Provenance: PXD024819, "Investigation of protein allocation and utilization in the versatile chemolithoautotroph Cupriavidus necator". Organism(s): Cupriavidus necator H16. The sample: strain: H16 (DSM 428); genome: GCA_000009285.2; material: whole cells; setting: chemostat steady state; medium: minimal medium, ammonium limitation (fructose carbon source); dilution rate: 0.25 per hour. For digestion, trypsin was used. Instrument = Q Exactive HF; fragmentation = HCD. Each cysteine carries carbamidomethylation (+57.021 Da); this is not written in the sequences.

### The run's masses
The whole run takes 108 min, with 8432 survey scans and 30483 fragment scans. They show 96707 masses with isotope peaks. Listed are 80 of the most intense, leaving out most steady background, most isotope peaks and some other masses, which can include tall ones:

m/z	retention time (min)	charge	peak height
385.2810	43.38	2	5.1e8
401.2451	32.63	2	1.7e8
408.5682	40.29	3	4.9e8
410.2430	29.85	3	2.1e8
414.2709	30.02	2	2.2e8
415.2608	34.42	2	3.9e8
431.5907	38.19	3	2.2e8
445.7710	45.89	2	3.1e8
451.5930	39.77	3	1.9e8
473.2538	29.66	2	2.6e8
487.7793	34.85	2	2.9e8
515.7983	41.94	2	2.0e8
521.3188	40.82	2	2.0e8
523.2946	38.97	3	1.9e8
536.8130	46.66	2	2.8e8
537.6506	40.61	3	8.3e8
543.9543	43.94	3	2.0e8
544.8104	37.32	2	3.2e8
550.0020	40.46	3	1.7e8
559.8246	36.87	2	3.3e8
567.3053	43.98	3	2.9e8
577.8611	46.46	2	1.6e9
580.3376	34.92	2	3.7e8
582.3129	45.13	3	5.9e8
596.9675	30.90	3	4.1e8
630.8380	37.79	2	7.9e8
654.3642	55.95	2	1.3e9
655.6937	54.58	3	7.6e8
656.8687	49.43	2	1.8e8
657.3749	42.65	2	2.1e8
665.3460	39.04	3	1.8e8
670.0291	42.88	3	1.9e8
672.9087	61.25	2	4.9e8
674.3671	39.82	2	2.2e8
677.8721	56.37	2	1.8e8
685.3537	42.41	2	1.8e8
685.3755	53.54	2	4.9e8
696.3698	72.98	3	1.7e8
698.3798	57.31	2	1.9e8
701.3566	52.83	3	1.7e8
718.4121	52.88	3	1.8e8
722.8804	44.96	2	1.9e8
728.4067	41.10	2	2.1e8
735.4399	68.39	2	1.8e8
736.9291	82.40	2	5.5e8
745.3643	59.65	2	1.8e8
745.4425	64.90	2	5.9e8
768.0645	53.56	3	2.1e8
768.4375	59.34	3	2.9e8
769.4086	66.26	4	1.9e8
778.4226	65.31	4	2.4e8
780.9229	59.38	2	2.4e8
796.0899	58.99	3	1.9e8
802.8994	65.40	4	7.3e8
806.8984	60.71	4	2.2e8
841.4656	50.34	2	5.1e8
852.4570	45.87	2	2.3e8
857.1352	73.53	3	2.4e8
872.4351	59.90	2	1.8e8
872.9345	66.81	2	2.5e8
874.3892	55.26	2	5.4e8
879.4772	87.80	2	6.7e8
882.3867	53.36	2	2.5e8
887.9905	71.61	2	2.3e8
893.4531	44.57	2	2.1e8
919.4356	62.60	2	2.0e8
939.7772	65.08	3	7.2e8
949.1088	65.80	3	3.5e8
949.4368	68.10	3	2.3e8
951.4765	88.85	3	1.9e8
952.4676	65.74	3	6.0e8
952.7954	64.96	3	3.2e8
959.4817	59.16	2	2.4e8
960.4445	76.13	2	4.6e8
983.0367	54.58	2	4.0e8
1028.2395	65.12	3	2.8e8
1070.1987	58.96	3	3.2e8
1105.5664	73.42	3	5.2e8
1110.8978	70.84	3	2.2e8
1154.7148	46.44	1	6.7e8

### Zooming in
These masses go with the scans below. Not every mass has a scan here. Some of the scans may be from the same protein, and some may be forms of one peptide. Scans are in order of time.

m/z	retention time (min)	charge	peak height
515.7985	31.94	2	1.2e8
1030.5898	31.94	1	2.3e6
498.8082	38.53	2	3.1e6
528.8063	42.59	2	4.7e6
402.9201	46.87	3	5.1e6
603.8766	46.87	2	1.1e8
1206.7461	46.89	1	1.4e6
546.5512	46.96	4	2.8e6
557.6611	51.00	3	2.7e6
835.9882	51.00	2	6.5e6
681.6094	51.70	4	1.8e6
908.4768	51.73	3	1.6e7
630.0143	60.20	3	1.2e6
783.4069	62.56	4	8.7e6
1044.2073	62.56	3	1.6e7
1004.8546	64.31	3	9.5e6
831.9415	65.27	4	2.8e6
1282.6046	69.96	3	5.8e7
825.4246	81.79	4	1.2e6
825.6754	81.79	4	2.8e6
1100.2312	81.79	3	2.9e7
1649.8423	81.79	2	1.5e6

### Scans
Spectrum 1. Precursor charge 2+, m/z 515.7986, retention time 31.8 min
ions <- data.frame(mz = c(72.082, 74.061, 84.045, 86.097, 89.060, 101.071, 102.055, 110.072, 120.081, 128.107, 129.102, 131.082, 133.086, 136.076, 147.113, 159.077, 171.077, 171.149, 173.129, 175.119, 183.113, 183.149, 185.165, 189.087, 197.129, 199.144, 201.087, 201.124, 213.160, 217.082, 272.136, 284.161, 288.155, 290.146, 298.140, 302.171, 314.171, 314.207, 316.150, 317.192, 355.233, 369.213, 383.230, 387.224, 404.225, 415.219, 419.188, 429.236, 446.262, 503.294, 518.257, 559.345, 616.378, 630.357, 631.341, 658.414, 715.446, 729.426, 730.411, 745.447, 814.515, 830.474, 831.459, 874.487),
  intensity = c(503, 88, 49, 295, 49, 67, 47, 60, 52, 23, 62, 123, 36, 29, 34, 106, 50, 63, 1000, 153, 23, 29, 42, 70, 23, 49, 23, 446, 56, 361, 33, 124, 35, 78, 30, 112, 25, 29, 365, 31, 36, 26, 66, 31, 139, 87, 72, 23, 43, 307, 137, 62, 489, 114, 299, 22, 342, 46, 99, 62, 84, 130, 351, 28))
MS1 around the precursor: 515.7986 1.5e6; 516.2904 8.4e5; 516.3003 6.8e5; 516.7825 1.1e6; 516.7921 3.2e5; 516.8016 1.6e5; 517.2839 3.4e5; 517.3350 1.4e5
First choice: TDVVIVSAAR
Assignment confidence: high
Source protein: Acetyl-CoA acetyltransferase (phaA, P14611)
Peak annotations: y1 175.119; y3 317.192; y4 404.225; y5 503.294; y6 616.378; y7 715.446; y8 814.515; b2 217.082; b3 316.150; b4 415.219; b3-H2O 298.140; a1 74.061; a2 189.087; a3 288.155; a4 387.224; int(VV-CO) 171.149; int(VI-CO) 185.165; int(VV) 199.144; int(VI) 213.160; int(DVV) 314.171; imm. V 72.082; imm. L/I 86.097
Looks chimeric with: SAESVIAEVK, 2+, precursor 516.78. Ions: y1 147.113; b2 159.077; y4 446.262; y5 559.345; y6 658.414; y7 745.447; y8 874.487

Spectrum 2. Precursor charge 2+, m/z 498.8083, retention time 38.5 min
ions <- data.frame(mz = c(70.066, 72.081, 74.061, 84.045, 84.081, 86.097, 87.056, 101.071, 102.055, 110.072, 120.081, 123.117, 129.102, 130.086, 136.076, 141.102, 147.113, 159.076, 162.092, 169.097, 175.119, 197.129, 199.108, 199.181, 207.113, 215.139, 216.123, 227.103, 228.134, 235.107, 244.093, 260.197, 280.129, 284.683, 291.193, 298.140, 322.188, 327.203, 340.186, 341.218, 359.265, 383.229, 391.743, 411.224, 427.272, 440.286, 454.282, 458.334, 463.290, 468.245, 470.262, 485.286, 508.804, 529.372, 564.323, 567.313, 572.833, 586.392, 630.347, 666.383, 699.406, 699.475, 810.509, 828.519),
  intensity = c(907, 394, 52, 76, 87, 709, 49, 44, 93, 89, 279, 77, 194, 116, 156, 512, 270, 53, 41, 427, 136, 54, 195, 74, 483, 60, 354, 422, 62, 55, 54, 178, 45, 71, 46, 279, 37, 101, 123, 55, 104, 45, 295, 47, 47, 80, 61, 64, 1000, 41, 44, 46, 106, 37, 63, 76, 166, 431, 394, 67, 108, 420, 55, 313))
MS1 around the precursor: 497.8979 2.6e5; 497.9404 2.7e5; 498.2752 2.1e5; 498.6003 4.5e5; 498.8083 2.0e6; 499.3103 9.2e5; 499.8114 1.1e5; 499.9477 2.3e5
First choice: APELGAVVIK
Assignment confidence: high
Source protein: Acetyl-CoA acetyltransferase (phaA, P14611)
Peak annotations: y1 147.113; y2 260.197; y3 359.265; y4 458.334; y5 529.372; y6 586.392; y7 699.475; y8 828.519; y9²⁺ 463.290; b2 169.097; b3 298.140; b4 411.224; b5 468.245; y1-H2O 129.102; y1-NH3 130.086; y8-H2O 810.509; y9-H2O²⁺ 454.282; b3-H2O 280.129; a2 141.102; a4 383.229; int(PE-CO) 199.108; int(PE) 227.103; int(GAV) 228.134; int(GAVV) 327.203; int(PEL) 340.186; int(LGAV) 341.218; int(PELGAV) 567.313; imm. P 70.066; imm. V 72.081; imm. E-H2O 84.045; imm. K-NH3 84.081; imm. L/I 86.097; imm. E 102.055

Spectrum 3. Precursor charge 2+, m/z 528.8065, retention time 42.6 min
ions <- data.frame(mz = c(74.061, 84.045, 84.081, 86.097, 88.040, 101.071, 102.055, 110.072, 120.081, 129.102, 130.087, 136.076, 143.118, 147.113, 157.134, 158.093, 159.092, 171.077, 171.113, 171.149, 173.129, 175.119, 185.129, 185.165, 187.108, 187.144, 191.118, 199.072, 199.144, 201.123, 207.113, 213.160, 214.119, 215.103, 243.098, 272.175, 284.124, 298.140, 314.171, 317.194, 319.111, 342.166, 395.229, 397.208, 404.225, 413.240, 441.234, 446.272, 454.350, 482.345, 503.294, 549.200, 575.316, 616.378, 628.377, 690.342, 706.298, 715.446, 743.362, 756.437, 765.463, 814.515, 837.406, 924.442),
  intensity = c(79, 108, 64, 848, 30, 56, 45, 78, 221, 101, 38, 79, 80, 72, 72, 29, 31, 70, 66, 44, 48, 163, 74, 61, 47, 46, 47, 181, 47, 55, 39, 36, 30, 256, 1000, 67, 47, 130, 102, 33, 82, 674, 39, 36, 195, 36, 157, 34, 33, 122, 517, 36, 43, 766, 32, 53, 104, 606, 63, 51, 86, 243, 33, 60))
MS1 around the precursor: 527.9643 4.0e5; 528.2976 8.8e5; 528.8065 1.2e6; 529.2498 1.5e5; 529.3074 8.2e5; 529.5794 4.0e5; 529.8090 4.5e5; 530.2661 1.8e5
Relative to scan 1, the neutral mass is about 26.02 Da heavier. Shared peaks include scan 1's y1, y3, y4, y5, y6, y7 and y8. Moved by the same mass: scan 1's b2 to 243.098, b3 to 342.166, b4 to 441.234.
First choice: [Delta:H(2)C(2)]-TDVVIVSAAR
Assignment confidence: fairly high
Source protein: Acetyl-CoA acetyltransferase (phaA, P14611)
Peak annotations: y1 175.119; y3 317.194; y4 404.225; y5 503.294; y6 616.378; y7 715.446; y8 814.515; b2 243.098; b3 342.166; b4 441.234; y1-NH3 158.093; a2 215.103; a3 314.171; a4 413.240; int(VV-CO) 171.149; int(VI-CO) 185.165; int(VS) 187.108; int(VV) 199.144; int(VI) 213.160; imm. T 74.061; imm. L/I 86.097; imm. D 88.040

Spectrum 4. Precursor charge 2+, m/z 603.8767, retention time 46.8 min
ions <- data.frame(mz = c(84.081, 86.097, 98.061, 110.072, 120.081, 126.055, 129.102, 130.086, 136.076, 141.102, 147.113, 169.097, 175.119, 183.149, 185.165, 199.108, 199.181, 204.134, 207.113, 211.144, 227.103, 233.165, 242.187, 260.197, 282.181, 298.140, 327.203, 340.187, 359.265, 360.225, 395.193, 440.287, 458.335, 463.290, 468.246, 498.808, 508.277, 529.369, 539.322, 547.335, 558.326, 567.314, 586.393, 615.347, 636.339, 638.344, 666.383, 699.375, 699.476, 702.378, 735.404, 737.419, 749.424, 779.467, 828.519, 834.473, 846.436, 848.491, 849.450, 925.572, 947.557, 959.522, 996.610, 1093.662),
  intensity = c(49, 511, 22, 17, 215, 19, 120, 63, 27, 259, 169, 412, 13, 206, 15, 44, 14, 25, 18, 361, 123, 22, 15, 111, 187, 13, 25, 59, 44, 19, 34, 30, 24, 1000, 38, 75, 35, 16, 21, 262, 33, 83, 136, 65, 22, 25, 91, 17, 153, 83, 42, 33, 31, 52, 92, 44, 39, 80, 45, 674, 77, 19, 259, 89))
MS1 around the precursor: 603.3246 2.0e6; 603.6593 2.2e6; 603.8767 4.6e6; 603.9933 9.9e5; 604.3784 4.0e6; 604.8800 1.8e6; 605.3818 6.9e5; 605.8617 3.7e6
Against scan 2, this peptide measures about 210.14 Da heavier. Shared peaks include scan 2's y2, y3, y4, y5, y6, y7, y8 and y9²⁺. Moved by the same mass: scan 2's b3 to 508.277 (b5 here).
First choice: IPAPELGAVVIK
Assignment confidence: high
Source protein: Acetyl-CoA acetyltransferase (phaA, P14611)
Peak annotations: y1 147.113; y2 260.197; y3 359.265; y4 458.335; y5 529.369; y6 586.393; y7 699.476; y8 828.519; y9 925.572; y9²⁺ 463.290; y10 996.610; y10²⁺ 498.808; y11 1093.662; y11²⁺ 547.335; b2 211.144; b3 282.181; b5 508.277; b8 749.424; b9 848.491; b10 947.557; y1-H2O 129.102; y1-NH3 130.086; y2-H2O 242.187; a2 183.149; int(PA-CO) 141.102; int(PA) 169.097; int(PE-CO) 199.108; int(PE) 227.103; int(APE) 298.140; int(GAVV) 327.203; int(PEL) 340.187; int(PAPE) 395.193; int(PELGA) 468.246; int(PELGAV) 567.314; imm. K-NH3 84.081; imm. L/I 86.097

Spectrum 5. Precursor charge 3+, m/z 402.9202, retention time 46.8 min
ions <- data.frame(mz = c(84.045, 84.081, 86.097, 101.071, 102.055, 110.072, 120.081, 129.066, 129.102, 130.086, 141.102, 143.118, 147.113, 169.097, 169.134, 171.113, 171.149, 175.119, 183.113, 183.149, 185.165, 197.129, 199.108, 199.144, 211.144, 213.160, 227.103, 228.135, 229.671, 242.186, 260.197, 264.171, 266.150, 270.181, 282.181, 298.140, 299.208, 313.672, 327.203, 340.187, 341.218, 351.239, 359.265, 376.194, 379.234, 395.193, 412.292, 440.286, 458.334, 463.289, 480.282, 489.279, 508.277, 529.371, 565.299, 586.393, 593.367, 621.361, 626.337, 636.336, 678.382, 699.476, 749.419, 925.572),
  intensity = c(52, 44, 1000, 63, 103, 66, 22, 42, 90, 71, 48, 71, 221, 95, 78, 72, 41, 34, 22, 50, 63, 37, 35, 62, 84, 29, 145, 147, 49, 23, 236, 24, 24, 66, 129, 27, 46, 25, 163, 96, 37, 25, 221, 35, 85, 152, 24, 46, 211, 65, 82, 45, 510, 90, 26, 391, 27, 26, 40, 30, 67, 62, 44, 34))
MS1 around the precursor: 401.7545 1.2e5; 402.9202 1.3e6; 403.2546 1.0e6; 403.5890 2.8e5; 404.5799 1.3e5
The same neutral mass as scan 4, in a different charge state and at about the same time. Shared peaks include scan 4's y2, y3, y4, y5, y6, y7, y9 and y9²⁺.
First choice: IPAPELGAVVIK
Assignment confidence: high
Source protein: Acetyl-CoA acetyltransferase (phaA, P14611)
Peak annotations: y1 147.113; y2 260.197; y3 359.265; y4 458.334; y4²⁺ 229.671; y5 529.371; y6 586.393; y7 699.476; y9 925.572; y9²⁺ 463.289; b2 211.144; b3 282.181; b4 379.234; b5 508.277; b6 621.361; b7 678.382; b8 749.419; y1-H2O 129.102; y1-NH3 130.086; y2-H2O 242.186; b3-H2O 264.171; a2 183.149; a4 351.239; a5 480.282; a6 593.367; int(GA-CO) 101.071; int(GA) 129.066; int(PA-CO) 141.102; int(LG-CO) 143.118; int(PA) 169.097; int(LG) 171.113; int(VV-CO) 171.149; int(VI-CO) 185.165; int(PE-CO) 199.108; int(VV) 199.144; int(VI) 213.160; int(PE) 227.103; int(GAV) 228.135; int(PAP) 266.150; int(AVV) 270.181; int(APE) 298.140; int(GAVV) 327.203; int(PEL) 340.187; int(LGAV) 341.218; int(PAPE) 395.193; int(PAPELG) 565.299; imm. E-H2O 84.045; imm. K-NH3 84.081; imm. L/I 86.097; imm. E 102.055

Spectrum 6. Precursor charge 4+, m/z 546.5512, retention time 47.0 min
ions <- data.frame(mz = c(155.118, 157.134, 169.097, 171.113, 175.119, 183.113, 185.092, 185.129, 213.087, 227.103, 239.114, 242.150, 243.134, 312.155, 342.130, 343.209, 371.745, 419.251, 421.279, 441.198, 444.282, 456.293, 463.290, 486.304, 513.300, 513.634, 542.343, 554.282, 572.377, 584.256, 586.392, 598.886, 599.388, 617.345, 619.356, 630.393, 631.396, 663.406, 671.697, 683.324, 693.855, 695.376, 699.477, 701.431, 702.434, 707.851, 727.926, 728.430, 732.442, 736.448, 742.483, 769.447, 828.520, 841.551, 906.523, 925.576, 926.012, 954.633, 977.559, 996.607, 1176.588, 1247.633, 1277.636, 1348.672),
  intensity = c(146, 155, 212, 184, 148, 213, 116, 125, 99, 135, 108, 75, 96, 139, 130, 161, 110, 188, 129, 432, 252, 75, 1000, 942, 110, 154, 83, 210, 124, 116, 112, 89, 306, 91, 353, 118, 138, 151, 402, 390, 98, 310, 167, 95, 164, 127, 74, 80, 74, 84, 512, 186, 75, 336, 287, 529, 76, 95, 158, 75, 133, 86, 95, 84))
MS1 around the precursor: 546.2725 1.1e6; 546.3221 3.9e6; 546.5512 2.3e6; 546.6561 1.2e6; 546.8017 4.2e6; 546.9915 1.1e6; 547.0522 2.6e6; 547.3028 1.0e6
First choice: VAYETIRDGLLDTHIPTIR
Assignment confidence: fairly high
Source protein: PLP-dependent aminotransferase family protein (H16_A2662, Q0K8C9)
Peak annotations: y1 175.119; y4 486.304; y5 599.388; y6 736.448; y7²⁺ 419.251; y16³⁺ 617.345; y17³⁺ 671.697; y18³⁺ 695.376; b2 171.113

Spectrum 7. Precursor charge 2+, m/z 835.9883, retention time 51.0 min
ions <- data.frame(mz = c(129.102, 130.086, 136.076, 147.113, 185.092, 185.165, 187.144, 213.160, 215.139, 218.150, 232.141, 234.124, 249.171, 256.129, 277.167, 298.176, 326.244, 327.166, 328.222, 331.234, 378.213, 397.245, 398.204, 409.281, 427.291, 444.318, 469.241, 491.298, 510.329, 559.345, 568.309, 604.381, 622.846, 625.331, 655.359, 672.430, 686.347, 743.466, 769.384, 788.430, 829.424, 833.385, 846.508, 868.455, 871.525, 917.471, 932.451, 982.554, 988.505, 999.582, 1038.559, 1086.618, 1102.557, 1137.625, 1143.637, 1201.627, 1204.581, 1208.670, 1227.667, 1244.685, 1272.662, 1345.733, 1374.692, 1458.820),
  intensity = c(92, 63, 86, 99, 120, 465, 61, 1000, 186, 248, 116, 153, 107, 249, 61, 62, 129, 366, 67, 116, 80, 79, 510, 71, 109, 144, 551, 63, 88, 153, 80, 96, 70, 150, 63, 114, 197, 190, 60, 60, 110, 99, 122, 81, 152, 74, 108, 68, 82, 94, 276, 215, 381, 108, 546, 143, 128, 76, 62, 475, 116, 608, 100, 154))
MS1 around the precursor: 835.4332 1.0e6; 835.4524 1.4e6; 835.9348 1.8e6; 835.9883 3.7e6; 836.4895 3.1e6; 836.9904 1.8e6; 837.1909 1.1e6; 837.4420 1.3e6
First choice: VLITTGSQQALDLIAK
Assignment confidence: high
Source protein: PLP-dependent aminotransferase family protein (H16_A2662, Q0K8C9)
Peak annotations: y1 147.113; y2 218.150; y3 331.234; y4 444.318; y5 559.345; y6 672.430; y7 743.466; y8 871.525; y9 999.582; y10 1086.618; y11 1143.637; y12 1244.685; y12²⁺ 622.846; y13 1345.733; y14 1458.820; b2 213.160; b3 326.244; b4 427.291; b12 1227.667; y1-H2O 129.102; y1-NH3 130.086; y9-NH3 982.554; b4-H2O 409.281; b5-H2O 510.329; a2 185.165; int(IT-CO) 187.144; int(IT) 215.139; int(LIT) 328.222

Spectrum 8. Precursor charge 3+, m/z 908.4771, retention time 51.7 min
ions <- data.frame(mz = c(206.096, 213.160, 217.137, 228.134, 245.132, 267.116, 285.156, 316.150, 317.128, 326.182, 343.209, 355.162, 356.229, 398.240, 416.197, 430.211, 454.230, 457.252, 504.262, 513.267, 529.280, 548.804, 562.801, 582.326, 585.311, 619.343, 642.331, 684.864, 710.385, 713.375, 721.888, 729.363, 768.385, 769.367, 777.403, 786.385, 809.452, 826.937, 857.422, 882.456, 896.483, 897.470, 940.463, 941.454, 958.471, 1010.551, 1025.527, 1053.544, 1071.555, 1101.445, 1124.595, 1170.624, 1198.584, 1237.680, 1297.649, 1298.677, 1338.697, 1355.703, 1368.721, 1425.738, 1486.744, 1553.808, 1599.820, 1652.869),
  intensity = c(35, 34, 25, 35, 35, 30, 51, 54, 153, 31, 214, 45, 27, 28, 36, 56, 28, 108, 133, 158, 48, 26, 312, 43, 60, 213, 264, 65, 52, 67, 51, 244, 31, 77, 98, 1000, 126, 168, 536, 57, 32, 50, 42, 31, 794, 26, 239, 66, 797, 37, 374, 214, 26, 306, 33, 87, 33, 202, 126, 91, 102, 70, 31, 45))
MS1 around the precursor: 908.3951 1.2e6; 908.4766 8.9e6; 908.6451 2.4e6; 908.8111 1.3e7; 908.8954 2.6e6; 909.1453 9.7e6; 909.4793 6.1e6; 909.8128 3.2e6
First choice: AGVKPEQVSEVIMGQVLTAGSGQNPAR
Assignment confidence: high
Source protein: Acetyl-CoA acetyltransferase (phaA, P14611)
Peak annotations: y3 343.209; y4 457.252; y5 585.311; y6 642.331; y7 729.363; y8 786.385; y9 857.422; y10 958.471; y11 1071.555; y12 1170.624; y13 1298.677; y14 1355.703; y15 1486.744; y16 1599.820; b3 228.134; b4 356.229; b6 582.326; b7 710.385; b8 809.452; b9 896.483; b10 1025.527; b10²⁺ 513.267; b11 1124.595; b11²⁺ 562.801; b12 1237.680; b12²⁺ 619.343; b13 1368.721; b13²⁺ 684.864; b14 1425.738; b14²⁺ 713.375; b15 1553.808; b15²⁺ 777.403; b16 1652.869; b16²⁺ 826.937; y3-NH3 326.182; y10-H2O 940.463; y11-H2O 1053.544; b10-H2O²⁺ 504.262; int(VI) 213.160; int(IM-CO) 217.137; int(IM) 245.132; int(GQV) 285.156; int(VSE) 316.150; int(MGQ) 317.128; int(PEQ) 355.162; int(GQVL) 398.240; int(MGQV) 416.197; int(IMGQ) 430.211; int(PEQV) 454.230

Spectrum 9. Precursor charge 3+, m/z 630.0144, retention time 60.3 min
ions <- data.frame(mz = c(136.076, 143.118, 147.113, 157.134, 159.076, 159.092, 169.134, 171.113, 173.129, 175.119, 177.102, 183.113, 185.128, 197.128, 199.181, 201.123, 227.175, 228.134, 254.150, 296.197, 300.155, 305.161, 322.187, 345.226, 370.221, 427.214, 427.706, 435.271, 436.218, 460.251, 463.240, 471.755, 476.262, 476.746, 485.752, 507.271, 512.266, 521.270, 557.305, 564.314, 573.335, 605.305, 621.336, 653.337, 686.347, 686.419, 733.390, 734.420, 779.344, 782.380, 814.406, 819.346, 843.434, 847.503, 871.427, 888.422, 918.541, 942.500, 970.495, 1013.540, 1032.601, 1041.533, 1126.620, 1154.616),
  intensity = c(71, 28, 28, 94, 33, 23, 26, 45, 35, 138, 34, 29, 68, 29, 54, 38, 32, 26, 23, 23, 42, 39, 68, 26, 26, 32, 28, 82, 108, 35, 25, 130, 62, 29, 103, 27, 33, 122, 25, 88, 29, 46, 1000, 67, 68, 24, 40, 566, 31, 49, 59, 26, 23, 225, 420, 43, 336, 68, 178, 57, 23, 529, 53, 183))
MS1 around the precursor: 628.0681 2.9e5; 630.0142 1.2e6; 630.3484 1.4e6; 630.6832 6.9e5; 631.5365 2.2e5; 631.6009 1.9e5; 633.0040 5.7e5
First choice: SAERIEQGVAILGELFR
Assignment confidence: high
Source protein: PLP-dependent aminotransferase family protein (H16_A2662, Q0K8C9)
Peak annotations: y1 175.119; y2 322.187; y3 435.271; y4 564.314; y5 621.336; y6 734.420; y7 847.503; y8 918.541; b2 159.076; b5 557.305; b6 686.347; b7 814.406; b8 871.427; b8²⁺ 436.218; b9 970.495; b9²⁺ 485.752; b10 1041.533; b10²⁺ 521.270; b11 1154.616; y2-NH3 305.161; b8-H2O²⁺ 427.214; b8-NH3²⁺ 427.706; b9-H2O²⁺ 476.746; b10-H2O²⁺ 512.266; a8 843.434; a9 942.500; a10 1013.540; a11 1126.620; int(VA-CO) 143.118; int(AI-CO) 157.134; int(VA) 171.113; int(AI) 185.128; int(IL-CO) 199.181; int(IL) 227.175; int(GVA) 228.134; int(LGE) 300.155

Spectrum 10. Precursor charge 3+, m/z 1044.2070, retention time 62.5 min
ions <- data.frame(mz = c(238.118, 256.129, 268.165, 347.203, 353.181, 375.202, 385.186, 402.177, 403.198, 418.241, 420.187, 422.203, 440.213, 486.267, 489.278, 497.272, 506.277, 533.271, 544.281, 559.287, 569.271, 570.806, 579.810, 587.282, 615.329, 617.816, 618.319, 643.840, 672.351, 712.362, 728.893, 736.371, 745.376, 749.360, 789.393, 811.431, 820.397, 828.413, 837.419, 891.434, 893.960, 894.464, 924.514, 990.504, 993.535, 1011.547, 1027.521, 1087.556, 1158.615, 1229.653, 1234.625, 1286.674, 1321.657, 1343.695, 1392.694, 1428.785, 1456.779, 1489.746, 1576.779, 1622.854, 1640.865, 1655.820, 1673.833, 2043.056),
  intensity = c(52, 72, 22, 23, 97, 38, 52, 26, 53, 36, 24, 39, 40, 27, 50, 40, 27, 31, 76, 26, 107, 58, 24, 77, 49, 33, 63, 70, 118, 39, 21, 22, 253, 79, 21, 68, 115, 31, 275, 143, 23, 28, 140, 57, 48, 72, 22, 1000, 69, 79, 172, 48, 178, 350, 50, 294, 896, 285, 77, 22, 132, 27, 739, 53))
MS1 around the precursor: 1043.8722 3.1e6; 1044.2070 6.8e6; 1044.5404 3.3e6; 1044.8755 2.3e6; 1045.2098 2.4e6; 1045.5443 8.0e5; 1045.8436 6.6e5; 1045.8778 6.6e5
First choice: VTERPEVISFAGGLPSPASFPVAAMEAATAR picked at isotope +1
Assignment confidence: high
Source protein: PLP-dependent aminotransferase family protein (H16_A2662, Q0K8C9)
Peak annotations: y3 347.203; y4 418.241; y5 489.278; y6 618.319; y7 749.360; y8 820.397; y9 891.434; y10 990.504; y11 1087.556; y11²⁺ 544.281; y12 1234.625; y12²⁺ 617.816; y13 1321.657; y14 1392.694; y15 1489.746; y15²⁺ 745.376; y16 1576.779; y17 1673.833; y17²⁺ 837.419; y18²⁺ 893.960; b4 486.267; b6 712.362; b7 811.431; b8 924.514; b9 1011.547; b9²⁺ 506.277; b10 1158.615; b10²⁺ 579.810; b11 1229.653; b11²⁺ 615.329; b12 1286.674; b12²⁺ 643.840; b13 1343.695; b13²⁺ 672.351; b14 1456.779; b14²⁺ 728.893; b16 1640.865; b20 2043.056; y15-H2O²⁺ 736.371; y17-H2O 1655.820; y17-H2O²⁺ 828.413; b9-H2O 993.535; b9-H2O²⁺ 497.272; b10-H2O²⁺ 570.806; b16-H2O 1622.854; a14 1428.785; int(SPA-H2O) 238.118; int(SPA) 256.129; int(GLP) 268.165; int(PSPA) 353.181; int(PASF) 403.198; int(PSPAS) 440.213; int(PSPASF) 587.282; y18²⁺ M+1 894.464

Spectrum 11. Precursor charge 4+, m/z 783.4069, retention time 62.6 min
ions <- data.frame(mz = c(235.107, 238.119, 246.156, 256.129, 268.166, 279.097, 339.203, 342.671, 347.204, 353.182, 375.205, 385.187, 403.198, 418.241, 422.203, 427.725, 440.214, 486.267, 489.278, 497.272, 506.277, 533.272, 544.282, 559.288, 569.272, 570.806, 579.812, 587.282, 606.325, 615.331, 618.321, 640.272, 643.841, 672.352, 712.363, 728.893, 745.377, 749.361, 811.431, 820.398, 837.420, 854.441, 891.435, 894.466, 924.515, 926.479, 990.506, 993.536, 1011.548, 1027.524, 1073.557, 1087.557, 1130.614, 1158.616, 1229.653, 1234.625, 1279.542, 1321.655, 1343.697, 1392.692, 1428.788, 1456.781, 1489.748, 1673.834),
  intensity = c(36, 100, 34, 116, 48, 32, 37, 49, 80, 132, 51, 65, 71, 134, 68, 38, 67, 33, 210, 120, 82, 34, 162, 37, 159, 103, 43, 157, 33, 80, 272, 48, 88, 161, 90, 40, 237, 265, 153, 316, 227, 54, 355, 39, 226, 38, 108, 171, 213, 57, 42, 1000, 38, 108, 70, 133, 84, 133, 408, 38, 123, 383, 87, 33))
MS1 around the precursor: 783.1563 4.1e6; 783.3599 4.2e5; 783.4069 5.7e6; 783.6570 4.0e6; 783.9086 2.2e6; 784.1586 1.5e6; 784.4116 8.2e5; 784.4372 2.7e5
First choice: VTERPEVISFAGGLPSPASFPVAAMEAATAR picked at isotope +1
Assignment confidence: high
Source protein: PLP-dependent aminotransferase family protein (H16_A2662, Q0K8C9)
Peak annotations: y2 246.156; y3 347.204; y4 418.241; y5 489.278; y6 618.321; y7 749.361; y8 820.398; y9 891.435; y10 990.506; y11 1087.557; y11²⁺ 544.282; y12 1234.625; y13 1321.655; y14 1392.692; y15 1489.748; y15²⁺ 745.377; y17 1673.834; y17²⁺ 837.420; b4 486.267; b6 712.363; b7 811.431; b8 924.515; b9 1011.548; b9²⁺ 506.277; b10 1158.616; b10²⁺ 579.812; b11 1229.653; b11²⁺ 615.331; b12²⁺ 643.841; b13 1343.697; b13²⁺ 672.352; b14 1456.781; b14²⁺ 728.893; b9-H2O 993.536; b9-H2O²⁺ 497.272; b10-H2O²⁺ 570.806; b11-H2O²⁺ 606.325; a10 1130.614; a14 1428.788; int(SF) 235.107; int(SPA-H2O) 238.119; int(SPA) 256.129; int(GLP) 268.166; int(PVAA) 339.203; int(PSPA) 353.182; int(PASF) 403.198; int(PSPAS) 440.214; int(PSPASF) 587.282

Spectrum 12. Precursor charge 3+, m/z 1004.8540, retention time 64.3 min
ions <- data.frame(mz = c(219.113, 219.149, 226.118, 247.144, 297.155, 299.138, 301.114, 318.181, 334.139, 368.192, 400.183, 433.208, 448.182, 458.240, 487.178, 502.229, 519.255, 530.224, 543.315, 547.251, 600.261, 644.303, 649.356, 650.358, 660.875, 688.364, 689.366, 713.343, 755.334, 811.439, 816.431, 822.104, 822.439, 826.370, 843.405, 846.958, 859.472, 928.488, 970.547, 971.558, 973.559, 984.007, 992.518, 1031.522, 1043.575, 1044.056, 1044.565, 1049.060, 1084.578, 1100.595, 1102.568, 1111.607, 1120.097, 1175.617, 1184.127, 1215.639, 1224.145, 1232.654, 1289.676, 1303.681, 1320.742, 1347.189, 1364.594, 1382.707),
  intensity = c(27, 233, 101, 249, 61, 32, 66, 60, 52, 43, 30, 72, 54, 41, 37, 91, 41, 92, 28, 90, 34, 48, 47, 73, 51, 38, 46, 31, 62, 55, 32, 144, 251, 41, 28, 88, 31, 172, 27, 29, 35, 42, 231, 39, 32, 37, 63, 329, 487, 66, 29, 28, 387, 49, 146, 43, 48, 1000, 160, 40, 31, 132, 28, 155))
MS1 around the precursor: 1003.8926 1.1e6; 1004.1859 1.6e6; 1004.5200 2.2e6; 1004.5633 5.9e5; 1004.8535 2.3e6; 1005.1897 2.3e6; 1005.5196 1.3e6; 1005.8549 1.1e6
First choice: VFADNPQAALQYAATEGYLPLREFVAR picked at isotope +2
Assignment confidence: high
Source protein: PLP-dependent aminotransferase family protein (H16_A2662, Q0K8C9)
Peak annotations: y11 1320.742; y11²⁺ 660.875; y14²⁺ 811.439; y15²⁺ 846.958; y16²⁺ 928.488; y17²⁺ 992.518; y18²⁺ 1049.060; y19²⁺ 1084.578; y20²⁺ 1120.097; y21²⁺ 1184.127; y22²⁺ 1232.654; y23²⁺ 1289.676; y24²⁺ 1347.189; y25²⁺ 1382.707; b2 247.144; b3 318.181; b4 433.208; b5 547.251; b6 644.303; b8 843.405; y8-NH3 970.547; y17-NH3²⁺ 984.007; y21-NH3²⁺ 1175.617; y22-NH3²⁺ 1224.145; b5-NH3 530.224; b7-NH3 755.334; b8-NH3 826.370; a2 219.149; a5 519.255; int(FA) 219.113; int(PQ) 226.118; int(PQA) 297.155; int(ADN) 301.114; int(FAD) 334.139; int(PQAA) 368.192; int(FADN) 448.182; y8-NH3 M+1 971.558

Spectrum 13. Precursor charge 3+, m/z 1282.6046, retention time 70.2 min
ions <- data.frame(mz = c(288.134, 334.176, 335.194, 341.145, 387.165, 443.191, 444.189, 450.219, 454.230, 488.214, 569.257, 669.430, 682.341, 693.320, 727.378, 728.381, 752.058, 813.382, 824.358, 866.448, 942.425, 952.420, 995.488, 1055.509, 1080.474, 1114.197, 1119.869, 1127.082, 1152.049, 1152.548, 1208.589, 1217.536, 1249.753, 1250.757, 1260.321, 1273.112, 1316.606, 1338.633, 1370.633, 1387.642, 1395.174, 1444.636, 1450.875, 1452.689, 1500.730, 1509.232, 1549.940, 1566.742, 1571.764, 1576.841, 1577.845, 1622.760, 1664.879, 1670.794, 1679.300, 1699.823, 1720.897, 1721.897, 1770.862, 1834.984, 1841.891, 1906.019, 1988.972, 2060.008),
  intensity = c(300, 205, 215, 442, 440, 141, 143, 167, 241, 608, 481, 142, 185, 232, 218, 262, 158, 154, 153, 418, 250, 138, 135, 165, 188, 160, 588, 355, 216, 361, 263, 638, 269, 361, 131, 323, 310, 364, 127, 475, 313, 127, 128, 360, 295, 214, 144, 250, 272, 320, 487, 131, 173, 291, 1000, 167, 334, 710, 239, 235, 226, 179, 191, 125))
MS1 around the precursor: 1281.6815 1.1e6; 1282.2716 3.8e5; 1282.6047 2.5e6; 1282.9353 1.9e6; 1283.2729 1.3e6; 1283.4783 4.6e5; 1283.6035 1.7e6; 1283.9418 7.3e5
First choice: AEWTPQDLDLMEINEAFAAQALAVHQQMGWDTSK picked at isotope +1
Assignment confidence: fairly high
Source protein: Acetyl-CoA acetyltransferase (phaA, P14611)
Peak annotations: y3 335.194; y4 450.219; y6 693.320; y7 824.358; y8 952.420; y9 1080.474; y10 1217.536; y11 1316.606; y12 1387.642; y13 1500.730; y14 1571.764; y15 1699.823; y16 1770.862; y17 1841.891; y18 1988.972; y19 2060.008; y21²⁺ 1152.049; y22²⁺ 1208.589; y23²⁺ 1273.112; y24²⁺ 1338.633; y25²⁺ 1395.174; y26²⁺ 1452.689; y27²⁺ 1509.232; y28²⁺ 1566.742; y30²⁺ 1679.300; b3 387.165; b4 488.214; y30-NH3²⁺ 1670.794; int(WT) 288.134; int(PQD) 341.145; int(PQDL) 454.230; int(PQDLD) 569.257; int(PQDLDL) 682.341; y21²⁺ M+1 1152.548

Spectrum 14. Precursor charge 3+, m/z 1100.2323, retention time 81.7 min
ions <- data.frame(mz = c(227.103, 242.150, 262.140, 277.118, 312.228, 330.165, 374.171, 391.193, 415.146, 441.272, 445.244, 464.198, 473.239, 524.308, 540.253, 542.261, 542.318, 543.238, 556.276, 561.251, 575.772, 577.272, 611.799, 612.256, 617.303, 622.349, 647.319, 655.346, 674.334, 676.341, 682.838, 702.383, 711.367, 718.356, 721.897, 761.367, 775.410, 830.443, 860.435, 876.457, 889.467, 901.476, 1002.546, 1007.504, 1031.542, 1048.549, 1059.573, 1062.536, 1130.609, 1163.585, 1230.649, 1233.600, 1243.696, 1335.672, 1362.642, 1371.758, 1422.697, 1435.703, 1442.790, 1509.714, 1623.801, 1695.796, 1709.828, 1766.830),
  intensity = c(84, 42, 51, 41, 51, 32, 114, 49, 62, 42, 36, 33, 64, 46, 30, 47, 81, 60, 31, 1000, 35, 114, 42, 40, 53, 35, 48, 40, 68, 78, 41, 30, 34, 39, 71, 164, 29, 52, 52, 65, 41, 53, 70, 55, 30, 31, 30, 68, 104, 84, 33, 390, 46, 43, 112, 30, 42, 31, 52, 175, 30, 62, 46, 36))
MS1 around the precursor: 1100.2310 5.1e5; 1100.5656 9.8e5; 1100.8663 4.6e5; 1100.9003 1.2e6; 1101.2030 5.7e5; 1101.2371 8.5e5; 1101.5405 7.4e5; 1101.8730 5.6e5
First choice: VLVETPSYLGALQAFSLFEPEFVSIPSDDK
Assignment confidence: high
Source protein: PLP-dependent aminotransferase family protein (H16_A2662, Q0K8C9)
Peak annotations: y2 262.140; y4 464.198; y5 561.251; y6 674.334; y7 761.367; y8 860.435; y9 1007.504; y11 1233.600; y11²⁺ 617.303; y12 1362.642; y13 1509.714; y15 1709.828; b3 312.228; b4 441.272; b5 542.318; b8 889.467; b9 1002.546; b10 1059.573; b11 1130.609; b12 1243.696; b13 1371.758; b14 1442.790; y5-H2O 543.238; b5-H2O 524.308; int(EP) 227.103; int(LQ) 242.150; int(FE) 277.118; int(VET) 330.165; int(FEP) 374.171; int(PSDD) 415.146; int(PEFV) 473.239
Looks chimeric with: ITPQDGVDPVEAAAAVAGESSTATWTVVWTDR, 3+, precursor 1100.87. Ions: y3 391.193; y4 577.272; y5 676.341; b7 711.367; y6 775.410; y7 876.457; y8 1062.536; y9 1163.585; y11 1335.672; y12 1422.697; b15 1435.703; y15 1695.796; y16 1766.830

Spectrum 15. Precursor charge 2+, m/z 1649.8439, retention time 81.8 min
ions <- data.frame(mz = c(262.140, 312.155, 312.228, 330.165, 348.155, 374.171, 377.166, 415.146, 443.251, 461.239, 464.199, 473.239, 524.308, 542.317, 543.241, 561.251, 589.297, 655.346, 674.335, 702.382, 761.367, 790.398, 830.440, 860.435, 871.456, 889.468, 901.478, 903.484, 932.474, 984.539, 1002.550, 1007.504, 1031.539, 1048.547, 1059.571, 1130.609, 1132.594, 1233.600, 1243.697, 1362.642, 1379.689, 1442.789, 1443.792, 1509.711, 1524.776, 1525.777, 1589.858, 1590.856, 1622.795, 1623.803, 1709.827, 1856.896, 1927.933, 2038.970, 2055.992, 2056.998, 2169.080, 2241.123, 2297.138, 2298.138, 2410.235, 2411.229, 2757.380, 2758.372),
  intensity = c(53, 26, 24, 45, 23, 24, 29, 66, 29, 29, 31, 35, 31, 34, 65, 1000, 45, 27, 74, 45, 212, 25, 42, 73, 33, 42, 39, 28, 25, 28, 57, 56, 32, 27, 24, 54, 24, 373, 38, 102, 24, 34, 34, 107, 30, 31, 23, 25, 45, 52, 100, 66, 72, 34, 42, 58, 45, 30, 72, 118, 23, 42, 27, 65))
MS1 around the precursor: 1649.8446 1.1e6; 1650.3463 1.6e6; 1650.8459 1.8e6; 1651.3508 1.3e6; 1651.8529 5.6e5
Same neutral mass as scan 14, at another charge and at about the same time. The peaks in common include scan 14's y6, y7, y8, y9, y11, y12, y13 and y15.
First choice: VLVETPSYLGALQAFSLFEPEFVSIPSDDK
Assignment confidence: high
Source protein: PLP-dependent aminotransferase family protein (H16_A2662, Q0K8C9)
Peak annotations: y2 262.140; y3 377.166; y4 464.199; y5 561.251; y6 674.335; y7 761.367; y8 860.435; y9 1007.504; y11 1233.600; y12 1362.642; y13 1509.711; y14 1622.795; y15 1709.827; y16 1856.896; y17 1927.933; y18 2055.992; y19 2169.080; y21 2297.138; y22 2410.235; y25 2757.380; b3 312.228; b5 542.317; b8 889.468; b9 1002.550; b10 1059.571; b11 1130.609; b12 1243.697; b14 1442.789; b15 1589.858; y5-H2O 543.241; y18-NH3 2038.970; b5-H2O 524.308; b8-H2O 871.456; b9-H2O 984.539; int(VET-H2O) 312.155; int(VET) 330.165; int(PSY) 348.155; int(FEP) 374.171; int(PSDD) 415.146; int(LVET) 443.251; int(PSYL) 461.239; int(PEFV) 473.239; int(PSYLGA) 589.297; b14 M+1 1443.792; b15 M+1 1590.856; y14 M+1 1623.803; y18 M+1 2056.998; y21 M+1 2298.138; y22 M+1 2411.229; y25 M+1 2758.372

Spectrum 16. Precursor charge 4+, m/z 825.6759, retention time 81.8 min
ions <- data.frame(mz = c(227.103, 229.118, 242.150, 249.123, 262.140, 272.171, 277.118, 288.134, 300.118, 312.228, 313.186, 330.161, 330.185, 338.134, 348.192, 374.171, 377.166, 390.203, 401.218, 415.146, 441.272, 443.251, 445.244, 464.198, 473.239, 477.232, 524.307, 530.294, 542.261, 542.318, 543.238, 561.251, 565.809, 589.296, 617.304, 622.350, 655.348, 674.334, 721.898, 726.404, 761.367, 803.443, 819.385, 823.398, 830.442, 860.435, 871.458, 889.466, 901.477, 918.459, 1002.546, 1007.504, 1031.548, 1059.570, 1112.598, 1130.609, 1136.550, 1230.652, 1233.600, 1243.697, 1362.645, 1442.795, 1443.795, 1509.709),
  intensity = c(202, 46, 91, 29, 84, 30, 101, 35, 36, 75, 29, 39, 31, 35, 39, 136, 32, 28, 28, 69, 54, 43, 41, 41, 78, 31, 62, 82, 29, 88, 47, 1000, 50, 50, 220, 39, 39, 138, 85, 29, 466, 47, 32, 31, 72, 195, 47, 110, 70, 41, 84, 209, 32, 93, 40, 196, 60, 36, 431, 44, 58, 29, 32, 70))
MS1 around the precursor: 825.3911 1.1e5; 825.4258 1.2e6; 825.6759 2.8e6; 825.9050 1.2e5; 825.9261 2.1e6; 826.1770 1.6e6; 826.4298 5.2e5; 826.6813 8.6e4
First choice: VLVETPSYLGALQAFSLFEPEFVSIPSDDK picked at isotope +1
Assignment confidence: high
Source protein: PLP-dependent aminotransferase family protein (H16_A2662, Q0K8C9)
Peak annotations: y2 262.140; y3 377.166; y4 464.198; y5 561.251; y6 674.334; y7 761.367; y8 860.435; y9 1007.504; y10 1136.550; y11 1233.600; y11²⁺ 617.304; y12 1362.645; y13 1509.709; b3 312.228; b4 441.272; b5 542.318; b7 726.404; b8 889.466; b9 1002.546; b10 1059.570; b11 1130.609; b12 1243.697; b14 1442.795; y5-H2O 543.238; b5-H2O 524.307; b8-H2O 871.458; b11-H2O 1112.598; int(EP) 227.103; int(VE) 229.118; int(LQ) 242.150; int(FE-CO) 249.123; int(FE) 277.118; int(PSD) 300.118; int(ALQ) 313.186; int(FSL) 348.192; int(FEP) 374.171; int(LFE) 390.203; int(PSDD) 415.146; int(LVET) 443.251; int(PEFV) 473.239; int(SLFE) 477.232; int(PSYLGA) 589.296; b14 M+1 1443.795

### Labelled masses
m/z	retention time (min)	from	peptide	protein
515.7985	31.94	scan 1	TDVVIVSAAR	phaA
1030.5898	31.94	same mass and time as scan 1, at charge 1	TDVVIVSAAR	phaA
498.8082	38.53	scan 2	APELGAVVIK	phaA
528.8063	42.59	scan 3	[Delta:H(2)C(2)]-TDVVIVSAAR	phaA
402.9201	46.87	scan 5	IPAPELGAVVIK	phaA
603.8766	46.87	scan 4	IPAPELGAVVIK	phaA
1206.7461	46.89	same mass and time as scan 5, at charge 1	IPAPELGAVVIK	phaA
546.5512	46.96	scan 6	VAYETIRDGLLDTHIPTIR	PLP-dependent aminotransferase family protein (Q0K8C9)
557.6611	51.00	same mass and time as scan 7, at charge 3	VLITTGSQQALDLIAK	PLP-dependent aminotransferase family protein (Q0K8C9)
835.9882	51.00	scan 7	VLITTGSQQALDLIAK	PLP-dependent aminotransferase family protein (Q0K8C9)
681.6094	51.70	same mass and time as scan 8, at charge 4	AGVKPEQVSEVIMGQVLTAGSGQNPAR	phaA
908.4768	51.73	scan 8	AGVKPEQVSEVIMGQVLTAGSGQNPAR	phaA
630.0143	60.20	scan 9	SAERIEQGVAILGELFR	PLP-dependent aminotransferase family protein (Q0K8C9)
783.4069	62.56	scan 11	VTERPEVISFAGGLPSPASFPVAAMEAATAR picked at isotope +1	PLP-dependent aminotransferase family protein (Q0K8C9)
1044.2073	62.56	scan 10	VTERPEVISFAGGLPSPASFPVAAMEAATAR picked at isotope +1	PLP-dependent aminotransferase family protein (Q0K8C9)
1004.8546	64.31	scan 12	VFADNPQAALQYAATEGYLPLREFVAR picked at isotope +2	PLP-dependent aminotransferase family protein (Q0K8C9)
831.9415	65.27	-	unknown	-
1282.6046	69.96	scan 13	AEWTPQDLDLMEINEAFAAQALAVHQQMGWDTSK picked at isotope +1	phaA
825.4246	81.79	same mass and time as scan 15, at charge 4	VLVETPSYLGALQAFSLFEPEFVSIPSDDK	PLP-dependent aminotransferase family protein (Q0K8C9)
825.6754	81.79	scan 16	VLVETPSYLGALQAFSLFEPEFVSIPSDDK picked at isotope +1	PLP-dependent aminotransferase family protein (Q0K8C9)
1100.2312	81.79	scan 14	VLVETPSYLGALQAFSLFEPEFVSIPSDDK	PLP-dependent aminotransferase family protein (Q0K8C9)
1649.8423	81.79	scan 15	VLVETPSYLGALQAFSLFEPEFVSIPSDDK	PLP-dependent aminotransferase family protein (Q0K8C9)

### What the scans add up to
- Scans 1, 2, 3, 4, 5, 8 and 13: 5 peptides of Acetyl-CoA acetyltransferase (phaA, P14611). These scans cover residues 2-11, 24-35, 41-67 and 304-337 of its 393 residues.
- Scans 6, 7, 9, 10, 11, 12, 14, 15 and 16: 6 peptides of PLP-dependent aminotransferase family protein (H16_A2662, Q0K8C9). These scans cover residues 23-80, 89-104, 113-142, 267-285 and 366-382 of its 396 residues.